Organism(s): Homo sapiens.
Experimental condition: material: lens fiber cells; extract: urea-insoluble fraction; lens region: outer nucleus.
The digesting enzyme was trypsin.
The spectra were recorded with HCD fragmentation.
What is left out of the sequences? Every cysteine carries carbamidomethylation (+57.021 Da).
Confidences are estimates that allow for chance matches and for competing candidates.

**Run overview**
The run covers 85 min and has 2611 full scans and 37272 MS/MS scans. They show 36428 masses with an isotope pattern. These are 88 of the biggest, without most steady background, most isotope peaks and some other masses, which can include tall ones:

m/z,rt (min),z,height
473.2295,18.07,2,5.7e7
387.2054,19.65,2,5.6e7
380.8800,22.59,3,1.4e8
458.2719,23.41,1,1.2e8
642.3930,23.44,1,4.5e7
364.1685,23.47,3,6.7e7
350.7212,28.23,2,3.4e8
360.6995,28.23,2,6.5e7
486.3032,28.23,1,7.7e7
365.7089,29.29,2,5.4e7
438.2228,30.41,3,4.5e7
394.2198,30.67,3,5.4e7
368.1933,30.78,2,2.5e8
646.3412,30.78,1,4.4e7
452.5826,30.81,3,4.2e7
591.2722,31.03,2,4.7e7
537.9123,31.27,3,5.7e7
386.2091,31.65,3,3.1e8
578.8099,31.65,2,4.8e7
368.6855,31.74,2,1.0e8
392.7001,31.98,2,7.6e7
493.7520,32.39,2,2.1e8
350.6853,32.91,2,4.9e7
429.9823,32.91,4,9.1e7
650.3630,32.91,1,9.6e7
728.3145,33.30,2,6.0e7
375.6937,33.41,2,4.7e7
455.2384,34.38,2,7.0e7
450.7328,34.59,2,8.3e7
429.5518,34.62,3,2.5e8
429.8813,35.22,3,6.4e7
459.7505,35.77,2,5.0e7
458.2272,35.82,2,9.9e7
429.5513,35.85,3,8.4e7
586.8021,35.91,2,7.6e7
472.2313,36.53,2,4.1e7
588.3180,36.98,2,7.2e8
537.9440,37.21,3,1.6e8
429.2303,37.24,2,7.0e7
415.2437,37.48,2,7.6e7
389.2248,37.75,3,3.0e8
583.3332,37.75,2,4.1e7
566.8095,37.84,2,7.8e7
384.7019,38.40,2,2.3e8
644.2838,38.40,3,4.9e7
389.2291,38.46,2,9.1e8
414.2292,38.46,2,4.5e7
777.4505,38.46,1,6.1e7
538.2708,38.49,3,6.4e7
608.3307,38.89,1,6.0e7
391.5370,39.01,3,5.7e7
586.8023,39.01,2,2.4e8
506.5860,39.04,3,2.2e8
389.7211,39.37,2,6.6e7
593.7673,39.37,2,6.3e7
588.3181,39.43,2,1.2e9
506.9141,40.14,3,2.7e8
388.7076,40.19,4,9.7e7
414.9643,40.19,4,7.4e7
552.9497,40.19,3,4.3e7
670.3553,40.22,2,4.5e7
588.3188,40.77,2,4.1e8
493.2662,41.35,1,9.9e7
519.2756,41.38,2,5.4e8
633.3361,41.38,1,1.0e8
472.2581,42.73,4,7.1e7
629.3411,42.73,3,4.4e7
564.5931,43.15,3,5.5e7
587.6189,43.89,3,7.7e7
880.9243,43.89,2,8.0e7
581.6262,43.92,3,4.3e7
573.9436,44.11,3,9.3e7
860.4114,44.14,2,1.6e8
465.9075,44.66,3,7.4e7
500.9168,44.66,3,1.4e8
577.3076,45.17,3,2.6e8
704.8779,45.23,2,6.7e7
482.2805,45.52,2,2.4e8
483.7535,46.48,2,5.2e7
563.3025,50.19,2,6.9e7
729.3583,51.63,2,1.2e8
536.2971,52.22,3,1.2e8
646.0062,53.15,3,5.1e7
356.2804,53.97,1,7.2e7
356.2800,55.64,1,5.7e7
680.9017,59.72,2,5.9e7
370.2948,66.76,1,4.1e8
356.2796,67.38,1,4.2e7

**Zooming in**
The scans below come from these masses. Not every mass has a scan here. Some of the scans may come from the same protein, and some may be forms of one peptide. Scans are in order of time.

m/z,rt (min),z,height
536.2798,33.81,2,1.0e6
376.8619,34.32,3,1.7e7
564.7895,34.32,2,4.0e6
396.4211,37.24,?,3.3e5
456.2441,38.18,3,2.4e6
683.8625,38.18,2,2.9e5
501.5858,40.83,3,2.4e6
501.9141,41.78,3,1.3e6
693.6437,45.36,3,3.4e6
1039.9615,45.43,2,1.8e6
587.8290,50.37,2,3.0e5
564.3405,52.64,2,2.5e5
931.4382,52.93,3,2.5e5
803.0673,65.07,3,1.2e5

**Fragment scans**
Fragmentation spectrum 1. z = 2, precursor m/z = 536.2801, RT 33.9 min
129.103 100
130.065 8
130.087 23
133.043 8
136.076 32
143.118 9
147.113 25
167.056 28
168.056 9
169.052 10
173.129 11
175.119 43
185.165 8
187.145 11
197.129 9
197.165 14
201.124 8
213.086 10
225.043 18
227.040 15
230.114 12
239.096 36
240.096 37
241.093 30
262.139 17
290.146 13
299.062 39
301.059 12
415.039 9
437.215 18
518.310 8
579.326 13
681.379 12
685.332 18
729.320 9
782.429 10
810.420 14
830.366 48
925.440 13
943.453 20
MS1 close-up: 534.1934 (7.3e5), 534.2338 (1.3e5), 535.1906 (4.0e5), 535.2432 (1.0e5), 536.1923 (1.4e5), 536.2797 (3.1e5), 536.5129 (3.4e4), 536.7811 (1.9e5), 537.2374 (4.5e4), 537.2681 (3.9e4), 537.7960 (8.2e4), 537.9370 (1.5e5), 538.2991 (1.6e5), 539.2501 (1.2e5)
Plausible peptides:
  KITFYEDR - 99%
From: Gamma-crystallin C (CRYGC, P07315) (or a close relative)
Peak assignments:
129.103 100 n/a
130.065 8 n/a
130.087 23 n/a
133.043 8 n/a
136.076 32 imm. Y
143.118 9 n/a
147.113 25 n/a
167.056 28 n/a
168.056 9 n/a
169.052 10 n/a
173.129 11 n/a
175.119 43 y1
185.165 8 n/a
187.145 11 n/a
197.129 9 n/a
197.165 14 n/a
201.124 8 n/a
213.086 10 n/a
225.043 18 n/a
227.040 15 n/a
230.114 12 n/a
239.096 36 n/a
240.096 37 n/a
241.093 30 n/a
262.139 17 n/a
290.146 13 y2
299.062 39 n/a
301.059 12 n/a
415.039 9 n/a
437.215 18 n/a
518.310 8 n/a
579.326 13 n/a
681.379 12 n/a
685.332 18 n/a
729.320 9 y5
782.429 10 n/a
810.420 14 n/a
830.366 48 y6
925.440 13 y7-H2O
943.453 20 y7

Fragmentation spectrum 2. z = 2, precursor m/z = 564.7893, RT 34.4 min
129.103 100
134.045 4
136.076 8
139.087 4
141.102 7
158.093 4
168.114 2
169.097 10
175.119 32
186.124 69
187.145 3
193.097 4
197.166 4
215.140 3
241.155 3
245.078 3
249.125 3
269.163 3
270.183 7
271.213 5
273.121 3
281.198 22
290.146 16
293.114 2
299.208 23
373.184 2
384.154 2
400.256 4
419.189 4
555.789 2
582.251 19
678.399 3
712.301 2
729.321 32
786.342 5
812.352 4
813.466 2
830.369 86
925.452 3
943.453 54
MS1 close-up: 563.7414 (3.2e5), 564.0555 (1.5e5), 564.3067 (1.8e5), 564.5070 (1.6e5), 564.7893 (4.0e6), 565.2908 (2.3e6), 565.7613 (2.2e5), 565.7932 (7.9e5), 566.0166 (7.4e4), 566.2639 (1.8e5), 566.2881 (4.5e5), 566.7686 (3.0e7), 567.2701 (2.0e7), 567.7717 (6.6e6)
Against scan 1, the neutral mass is about 57.02 Da heavier. The peaks in common include scan 1's y1, y2, y5, y6 and y7.
Plausible peptides:
  GKITFYEDR - 99%
From: Gamma-crystallin C (CRYGC, P07315) (or a close relative)
Peak assignments:
129.103 100 n/a
134.045 4 n/a
136.076 8 imm. Y
139.087 4 n/a
141.102 7 n/a
158.093 4 y1-NH3
168.114 2 b2-H2O
169.097 10 b2-NH3
175.119 32 y1
186.124 69 b2
187.145 3 internal IT-CO
193.097 4 n/a
197.166 4 n/a
215.140 3 internal IT
241.155 3 n/a
245.078 3 internal ED
249.125 3 internal TF
269.163 3 n/a
270.183 7 n/a
271.213 5 a3
273.121 3 y2-NH3
281.198 22 b3-H2O
290.146 16 y2
293.114 2 internal YE
299.208 23 b3
373.184 2 n/a
384.154 2 n/a
400.256 4 b4
419.189 4 y3
555.789 2 precursor-H2O^2
582.251 19 y4
678.399 3 n/a
712.301 2 y5-NH3
729.321 32 y5
786.342 5 n/a
812.352 4 y6-H2O
813.466 2 n/a
830.369 86 y6
925.452 3 n/a
943.453 54 y7

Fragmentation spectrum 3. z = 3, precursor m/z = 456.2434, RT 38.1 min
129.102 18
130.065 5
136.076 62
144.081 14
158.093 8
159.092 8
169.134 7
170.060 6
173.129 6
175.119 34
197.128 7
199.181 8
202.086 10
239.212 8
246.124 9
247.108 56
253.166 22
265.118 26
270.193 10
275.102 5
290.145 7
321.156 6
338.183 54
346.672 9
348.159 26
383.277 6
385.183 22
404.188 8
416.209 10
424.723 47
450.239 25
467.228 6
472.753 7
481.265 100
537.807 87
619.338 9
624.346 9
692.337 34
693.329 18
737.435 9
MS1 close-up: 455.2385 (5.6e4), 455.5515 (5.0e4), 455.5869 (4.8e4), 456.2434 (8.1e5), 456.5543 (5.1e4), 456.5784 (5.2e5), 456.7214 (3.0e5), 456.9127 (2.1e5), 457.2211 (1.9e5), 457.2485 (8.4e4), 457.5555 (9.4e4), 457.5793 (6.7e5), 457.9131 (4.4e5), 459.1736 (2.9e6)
Plausible peptides:
  Q[Deamidated]YLLRPQEYR - 98%
From: Gamma-crystallin C (CRYGC, P07315)
Peak assignments:
129.102 18 n/a
130.065 5 n/a
136.076 62 imm. Y
144.081 14 n/a
158.093 8 y1-NH3
159.092 8 n/a
169.134 7 n/a
170.060 6 n/a
173.129 6 n/a
175.119 34 y1
197.128 7 n/a
199.181 8 n/a
202.086 10 n/a
239.212 8 n/a
246.124 9 n/a
247.108 56 n/a
253.166 22 n/a
265.118 26 a2
270.193 10 internal LR
275.102 5 b2-H2O
290.145 7 n/a
321.156 6 y2-NH3
338.183 54 y2
346.672 9 y5^2
348.159 26 n/a
383.277 6 internal LLR
385.183 22 n/a
404.188 8 n/a
416.209 10 y6-NH3^2
424.723 47 y6^2
450.239 25 precursor-H2O^3
467.228 6 y3
472.753 7 y7-NH3^2
481.265 100 y7^2
537.807 87 y8^2
619.338 9 y9^2
624.346 9 n/a
692.337 34 y5
693.329 18 n/a
737.435 9 n/a

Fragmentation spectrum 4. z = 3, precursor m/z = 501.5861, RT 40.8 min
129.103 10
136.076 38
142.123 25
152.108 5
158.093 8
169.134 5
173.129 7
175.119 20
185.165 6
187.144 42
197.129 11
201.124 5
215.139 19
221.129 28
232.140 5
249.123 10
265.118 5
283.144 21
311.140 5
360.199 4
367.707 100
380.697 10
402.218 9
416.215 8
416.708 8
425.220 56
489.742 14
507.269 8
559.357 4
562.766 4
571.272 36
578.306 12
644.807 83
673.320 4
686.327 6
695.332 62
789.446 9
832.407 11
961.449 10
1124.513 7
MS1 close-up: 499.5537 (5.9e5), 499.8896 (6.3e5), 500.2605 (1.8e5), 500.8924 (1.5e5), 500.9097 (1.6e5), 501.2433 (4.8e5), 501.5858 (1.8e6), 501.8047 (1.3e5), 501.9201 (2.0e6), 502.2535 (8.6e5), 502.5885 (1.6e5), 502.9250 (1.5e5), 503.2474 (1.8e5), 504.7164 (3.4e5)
Plausible peptides:
  ITFYEDRAFQGR - 99%
From: Gamma-crystallin C (CRYGC, P07315) (or a close relative)
Peak assignments:
129.103 10 n/a
136.076 38 imm. Y
142.123 25 n/a
152.108 5 n/a
158.093 8 y1-NH3
169.134 5 n/a
173.129 7 n/a
175.119 20 y1
185.165 6 n/a
187.144 42 a2
197.129 11 b2-H2O
201.124 5 n/a
215.139 19 b2
221.129 28 internal TF-CO
232.140 5 y2
249.123 10 internal TF
265.118 5 n/a
283.144 21 internal FY-CO
311.140 5 internal FY
360.199 4 y3
367.707 100 y6^2
380.697 10 n/a
402.218 9 n/a
416.215 8 y7-H2O^2
416.708 8 y7-NH3^2
425.220 56 y7^2
489.742 14 y8^2
507.269 8 y4
559.357 4 n/a
562.766 4 y9-NH3^2
571.272 36 y9^2
578.306 12 y5
644.807 83 y10^2
673.320 4 n/a
686.327 6 y11-H2O^2
695.332 62 y11^2
789.446 9 n/a
832.407 11 y7-NH3
961.449 10 y8-NH3
1124.513 7 y9-NH3

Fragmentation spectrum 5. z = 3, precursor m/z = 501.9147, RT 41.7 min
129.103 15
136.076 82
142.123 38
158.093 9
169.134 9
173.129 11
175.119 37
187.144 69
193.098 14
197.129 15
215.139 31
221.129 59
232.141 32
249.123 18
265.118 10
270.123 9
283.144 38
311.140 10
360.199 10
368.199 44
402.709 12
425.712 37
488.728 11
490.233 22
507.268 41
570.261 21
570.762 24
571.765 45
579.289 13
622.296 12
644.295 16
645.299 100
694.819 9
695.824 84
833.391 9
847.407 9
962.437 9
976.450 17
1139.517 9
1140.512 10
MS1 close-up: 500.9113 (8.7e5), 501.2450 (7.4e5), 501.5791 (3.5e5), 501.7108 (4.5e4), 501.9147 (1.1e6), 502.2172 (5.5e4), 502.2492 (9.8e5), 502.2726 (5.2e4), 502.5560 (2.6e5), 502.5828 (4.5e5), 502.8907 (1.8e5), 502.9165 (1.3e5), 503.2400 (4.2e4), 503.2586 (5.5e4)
Plausible peptides:
  ITFYEDRAFQ[Deamidated]GR - 35%
From: Gamma-crystallin C (CRYGC, P07315) (or a close relative), if the peptide is right
Peak assignments:
129.103 15 n/a
136.076 82 imm. Y
142.123 38 n/a
158.093 9 y1-NH3
169.134 9 n/a
173.129 11 n/a
175.119 37 y1
187.144 69 a2
193.098 14 n/a
197.129 15 b2-H2O
215.139 31 b2
221.129 59 internal TF-CO
232.141 32 y2
249.123 18 internal TF
265.118 10 n/a
270.123 9 n/a
283.144 38 internal FY-CO
311.140 10 internal FY
360.199 10 n/a
368.199 44 y6^2
402.709 12 n/a
425.712 37 y7^2
488.728 11 n/a
490.233 22 y8^2
507.268 41 n/a
570.261 21 n/a
570.762 24 n/a
571.765 45 y9^2
579.289 13 y5
622.296 12 n/a
644.295 16 n/a
645.299 100 y10^2
694.819 9 n/a
695.824 84 y11^2
833.391 9 y7-NH3
847.407 9 n/a
962.437 9 y8-NH3
976.450 17 n/a
1139.517 9 n/a
1140.512 10 n/a

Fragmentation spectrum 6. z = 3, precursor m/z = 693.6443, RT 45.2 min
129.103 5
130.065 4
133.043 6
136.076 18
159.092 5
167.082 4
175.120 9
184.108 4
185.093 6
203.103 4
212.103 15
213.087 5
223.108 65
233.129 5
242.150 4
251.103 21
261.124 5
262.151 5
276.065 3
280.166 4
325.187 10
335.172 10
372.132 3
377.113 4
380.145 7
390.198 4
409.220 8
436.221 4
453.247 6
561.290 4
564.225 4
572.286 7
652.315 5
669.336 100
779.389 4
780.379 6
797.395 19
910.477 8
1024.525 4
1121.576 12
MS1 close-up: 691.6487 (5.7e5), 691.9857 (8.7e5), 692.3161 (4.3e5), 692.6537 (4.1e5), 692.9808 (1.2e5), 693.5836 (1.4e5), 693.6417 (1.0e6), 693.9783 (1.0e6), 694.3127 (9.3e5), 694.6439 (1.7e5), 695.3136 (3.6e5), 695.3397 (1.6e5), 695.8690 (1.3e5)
Plausible peptides:
  SYETTTDCPNLQPYFSR - 99%
From: Gamma-crystallin C (CRYGC, P07315)
Peak assignments:
129.103 5 n/a
130.065 4 n/a
133.043 6 imm. C(cam)
136.076 18 imm. Y
159.092 5 n/a
167.082 4 n/a
175.120 9 y1
184.108 4 internal PN-CO
185.093 6 internal TT-H2O
203.103 4 internal TT
212.103 15 internal PN
213.087 5 n/a
223.108 65 a2
233.129 5 internal PY-CO
242.150 4 internal LQ
251.103 21 b2
261.124 5 internal PY
262.151 5 y2
276.065 3 internal DC
280.166 4 n/a
325.187 10 internal PNL
335.172 10 y5^2
372.132 3 internal CPN
377.113 4 internal TDC
380.145 7 b3
390.198 4 y6-H2O^2
409.220 8 y3
436.221 4 n/a
453.247 6 internal PNLQ
561.290 4 y9^2
564.225 4 b5-H2O
572.286 7 y4
652.315 5 y5-NH3
669.336 100 y5
779.389 4 y6-H2O
780.379 6 n/a
797.395 19 y6
910.477 8 y7
1024.525 4 y8
1121.576 12 y9

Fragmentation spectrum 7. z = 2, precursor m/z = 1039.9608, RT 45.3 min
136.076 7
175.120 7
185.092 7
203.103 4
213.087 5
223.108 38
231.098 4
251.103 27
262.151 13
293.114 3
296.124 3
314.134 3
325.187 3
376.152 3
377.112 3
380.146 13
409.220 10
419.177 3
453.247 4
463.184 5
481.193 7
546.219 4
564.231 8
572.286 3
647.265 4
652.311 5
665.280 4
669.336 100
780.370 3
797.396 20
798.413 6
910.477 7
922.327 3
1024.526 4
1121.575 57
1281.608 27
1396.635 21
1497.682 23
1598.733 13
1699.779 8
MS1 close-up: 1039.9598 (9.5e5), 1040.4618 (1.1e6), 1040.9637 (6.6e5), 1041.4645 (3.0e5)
Same neutral mass as scan 6, in a different charge state and at about the same time. The peaks in common include that scan's y2, y3, y4, y5, y6, y7, y8 and y9.
Plausible peptides:
  SYETTTDCPNLQPYFSR - 99%
From: Gamma-crystallin C (CRYGC, P07315)
Peak assignments:
136.076 7 imm. Y
175.120 7 y1
185.092 7 internal TT-H2O
203.103 4 internal TT
213.087 5 internal ET-H2O
223.108 38 a2
231.098 4 internal ET
251.103 27 b2
262.151 13 y2
293.114 3 internal YE
296.124 3 n/a
314.134 3 n/a
325.187 3 internal PNL
376.152 3 n/a
377.112 3 internal TDC
380.146 13 b3
409.220 10 y3
419.177 3 internal TTTD
453.247 4 internal PNLQ
463.184 5 b4-H2O
481.193 7 b4
546.219 4 n/a
564.231 8 b5-H2O
572.286 3 y4
647.265 4 n/a
652.311 5 y5-NH3
665.280 4 b6-H2O
669.336 100 y5
780.370 3 y6-NH3
797.396 20 y6
798.413 6 n/a
910.477 7 y7
922.327 3 n/a
1024.526 4 y8
1121.575 57 y9
1281.608 27 y10
1396.635 21 y11
1497.682 23 y12
1598.733 13 y13
1699.779 8 y14

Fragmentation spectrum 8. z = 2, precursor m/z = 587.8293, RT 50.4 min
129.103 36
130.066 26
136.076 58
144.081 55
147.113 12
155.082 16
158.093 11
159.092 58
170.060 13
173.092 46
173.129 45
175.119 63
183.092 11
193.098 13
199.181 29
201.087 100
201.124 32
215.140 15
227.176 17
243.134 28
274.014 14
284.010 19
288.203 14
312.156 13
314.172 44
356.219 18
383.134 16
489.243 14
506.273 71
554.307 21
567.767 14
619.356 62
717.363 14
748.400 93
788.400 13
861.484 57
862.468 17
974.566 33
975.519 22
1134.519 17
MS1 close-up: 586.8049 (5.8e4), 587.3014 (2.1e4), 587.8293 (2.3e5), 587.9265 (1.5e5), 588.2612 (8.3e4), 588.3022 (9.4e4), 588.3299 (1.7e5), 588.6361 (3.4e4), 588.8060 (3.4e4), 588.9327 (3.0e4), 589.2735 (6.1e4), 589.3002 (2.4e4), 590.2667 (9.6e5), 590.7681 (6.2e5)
Plausible peptides:
  AQ[Deamidated]LLELPYAR - 99%
From: Serpin B9 (SERPINB9, P50453)
Peak assignments:
129.103 36 n/a
130.066 26 n/a
136.076 58 imm. Y
144.081 55 n/a
147.113 12 n/a
155.082 16 n/a
158.093 11 y1-NH3
159.092 58 n/a
170.060 13 n/a
173.092 46 a2
173.129 45 n/a
175.119 63 y1
183.092 11 n/a
193.098 13 n/a
199.181 29 internal LL-CO
201.087 100 b2
201.124 32 n/a
215.140 15 internal Q[Deamidated]L-CO
227.176 17 internal LL
243.134 28 internal Q[Deamidated]L
274.014 14 n/a
284.010 19 n/a
288.203 14 n/a
312.156 13 n/a
314.172 44 b3
356.219 18 internal Q[Deamidated]LL
383.134 16 n/a
489.243 14 y4-NH3
506.273 71 y4
554.307 21 n/a
567.767 14 n/a
619.356 62 y5
717.363 14 n/a
748.400 93 y6
788.400 13 n/a
861.484 57 y7
862.468 17 n/a
974.566 33 y8
975.519 22 n/a
1134.519 17 n/a

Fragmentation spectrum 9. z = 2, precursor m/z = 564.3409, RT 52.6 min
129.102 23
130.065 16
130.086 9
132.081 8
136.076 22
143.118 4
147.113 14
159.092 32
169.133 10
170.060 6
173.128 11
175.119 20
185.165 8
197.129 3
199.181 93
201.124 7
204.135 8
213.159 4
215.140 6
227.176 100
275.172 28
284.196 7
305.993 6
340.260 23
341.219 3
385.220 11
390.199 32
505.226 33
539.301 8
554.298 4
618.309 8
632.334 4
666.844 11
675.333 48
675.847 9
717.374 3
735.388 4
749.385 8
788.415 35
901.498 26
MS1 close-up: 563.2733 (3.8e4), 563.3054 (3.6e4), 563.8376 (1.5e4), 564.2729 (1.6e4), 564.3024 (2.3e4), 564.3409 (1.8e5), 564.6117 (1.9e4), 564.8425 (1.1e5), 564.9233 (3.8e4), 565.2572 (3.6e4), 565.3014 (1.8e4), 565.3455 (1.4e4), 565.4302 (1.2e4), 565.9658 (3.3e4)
Plausible peptides:
  ILLLGLDN[Deamidated]AGK - 98%
From: ADP-ribosylation factor-like protein 3 (ARL3, P36405) (or a close relative)
Peak assignments:
129.102 23 y1-H2O
130.065 16 n/a
130.086 9 y1-NH3
132.081 8 n/a
136.076 22 n/a
143.118 4 n/a
147.113 14 y1
159.092 32 n/a
169.133 10 n/a
170.060 6 n/a
173.128 11 n/a
175.119 20 n/a
185.165 8 n/a
197.129 3 n/a
199.181 93 a2
201.124 7 n/a
204.135 8 y2
213.159 4 n/a
215.140 6 n/a
227.176 100 b2
275.172 28 y3
284.196 7 internal LLG
305.993 6 n/a
340.260 23 b3
341.219 3 n/a
385.220 11 n/a
390.199 32 y4
505.226 33 y5
539.301 8 n/a
554.298 4 n/a
618.309 8 y6
632.334 4 n/a
666.844 11 n/a
675.333 48 y7
675.847 9 n/a
717.374 3 n/a
735.388 4 n/a
749.385 8 n/a
788.415 35 y8
901.498 26 y9

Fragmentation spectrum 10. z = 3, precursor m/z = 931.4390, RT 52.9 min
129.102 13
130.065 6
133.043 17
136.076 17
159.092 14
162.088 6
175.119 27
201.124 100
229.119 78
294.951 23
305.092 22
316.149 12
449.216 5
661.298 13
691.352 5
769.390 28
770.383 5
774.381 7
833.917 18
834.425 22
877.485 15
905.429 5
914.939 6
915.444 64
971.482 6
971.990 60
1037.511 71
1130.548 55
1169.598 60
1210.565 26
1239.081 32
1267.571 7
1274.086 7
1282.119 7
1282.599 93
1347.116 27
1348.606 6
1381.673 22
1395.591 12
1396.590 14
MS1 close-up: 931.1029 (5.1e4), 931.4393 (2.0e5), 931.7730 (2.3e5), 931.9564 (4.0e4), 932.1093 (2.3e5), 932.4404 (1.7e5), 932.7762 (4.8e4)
Plausible peptides:
  VESGCWMLYERPN[Deamidated]YQ[Deamidated]GQQYLLR - 95%
From: Gamma-crystallin C (CRYGC, P07315)
Peak assignments:
129.102 13 n/a
130.065 6 n/a
133.043 17 imm. C(cam)
136.076 17 imm. Y
159.092 14 imm. W
162.088 6 n/a
175.119 27 y1
201.124 100 a2
229.119 78 b2
294.951 23 n/a
305.092 22 internal SGC
316.149 12 b3
449.216 5 internal YER
661.298 13 n/a
691.352 5 y11^2
769.390 28 y12^2
770.383 5 n/a
774.381 7 n/a
833.917 18 y13^2
834.425 22 y13^2+i
877.485 15 y7
905.429 5 n/a
914.939 6 n/a
915.444 64 y14^2
971.482 6 n/a
971.990 60 y15^2
1037.511 71 y16^2
1130.548 55 y17^2
1169.598 60 y9
1210.565 26 y18^2
1239.081 32 y19^2
1267.571 7 n/a
1274.086 7 y20-NH3^2
1282.119 7 n/a
1282.599 93 y20^2
1347.116 27 y21^2
1348.606 6 n/a
1381.673 22 y11
1395.591 12 n/a
1396.590 14 n/a

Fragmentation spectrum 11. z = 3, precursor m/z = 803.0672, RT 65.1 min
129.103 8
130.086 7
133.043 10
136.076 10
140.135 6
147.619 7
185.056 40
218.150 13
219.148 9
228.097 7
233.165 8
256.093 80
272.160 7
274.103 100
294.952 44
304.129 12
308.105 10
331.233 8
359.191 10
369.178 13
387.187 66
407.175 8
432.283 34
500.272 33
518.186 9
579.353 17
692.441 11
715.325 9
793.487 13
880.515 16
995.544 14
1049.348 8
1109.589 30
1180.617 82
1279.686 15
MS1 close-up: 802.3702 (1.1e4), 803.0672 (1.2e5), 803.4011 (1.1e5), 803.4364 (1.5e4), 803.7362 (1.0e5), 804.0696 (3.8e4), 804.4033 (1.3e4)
Plausible peptides:
  DSALLFSSCFVANDSTLFTLAK - 99%
From: 5-aminolevulinate synthase, erythroid-specific, mitochondrial (ALAS2, P22557)
Peak assignments:
129.103 8 y1-H2O
130.086 7 y1-NH3
133.043 10 imm. C(cam)
136.076 10 n/a
140.135 6 n/a
147.619 7 n/a
185.056 40 b2-H2O
218.150 13 y2
219.148 9 n/a
228.097 7 n/a
233.165 8 n/a
256.093 80 b3-H2O
272.160 7 internal SAL
274.103 100 b3
294.952 44 n/a
304.129 12 n/a
308.105 10 internal CF
331.233 8 y3
359.191 10 a4
369.178 13 b4-H2O
387.187 66 b4
407.175 8 internal CFV
432.283 34 y4
500.272 33 b5
518.186 9 n/a
579.353 17 y5
692.441 11 y6
715.325 9 n/a
793.487 13 y7
880.515 16 y8
995.544 14 y9
1049.348 8 n/a
1109.589 30 y10
1180.617 82 y11
1279.686 15 y12

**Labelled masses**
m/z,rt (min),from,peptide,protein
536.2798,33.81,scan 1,KITFYEDR,CRYGC (or a close relative)
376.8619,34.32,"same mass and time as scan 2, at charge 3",GKITFYEDR,CRYGC (or a close relative)
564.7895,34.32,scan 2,GKITFYEDR,CRYGC (or a close relative)
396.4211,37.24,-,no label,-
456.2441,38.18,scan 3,Q[Deamidated]YLLRPQEYR,CRYGC
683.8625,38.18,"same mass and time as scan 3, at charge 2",Q[Deamidated]YLLRPQEYR,CRYGC
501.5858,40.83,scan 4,ITFYEDRAFQGR,CRYGC (or a close relative)
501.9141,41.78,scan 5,ITFYEDRAFQ[Deamidated]GR (only a guess),"CRYGC (or a close relative), if the peptide is right"
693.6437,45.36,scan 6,SYETTTDCPNLQPYFSR,CRYGC
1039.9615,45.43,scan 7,SYETTTDCPNLQPYFSR,CRYGC
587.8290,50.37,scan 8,AQ[Deamidated]LLELPYAR,SERPINB9
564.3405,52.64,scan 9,ILLLGLDN[Deamidated]AGK,ARL3 (or a close relative)
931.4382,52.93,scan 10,VESGCWMLYERPN[Deamidated]YQ[Deamidated]GQQYLLR,CRYGC
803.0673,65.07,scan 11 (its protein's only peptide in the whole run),DSALLFSSCFVANDSTLFTLAK,ALAS2 (rests on one peptide)

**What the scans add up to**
- Scans 1, 2, 3, 4, 6, 7 and 10: 6 peptides of Gamma-crystallin C (CRYGC, P07315). These scans cover residues 2-32, 38-59 and 143-152 of its 174 residues. 3 of the peptides could also come from a close relative. Scan 5 may belong here too.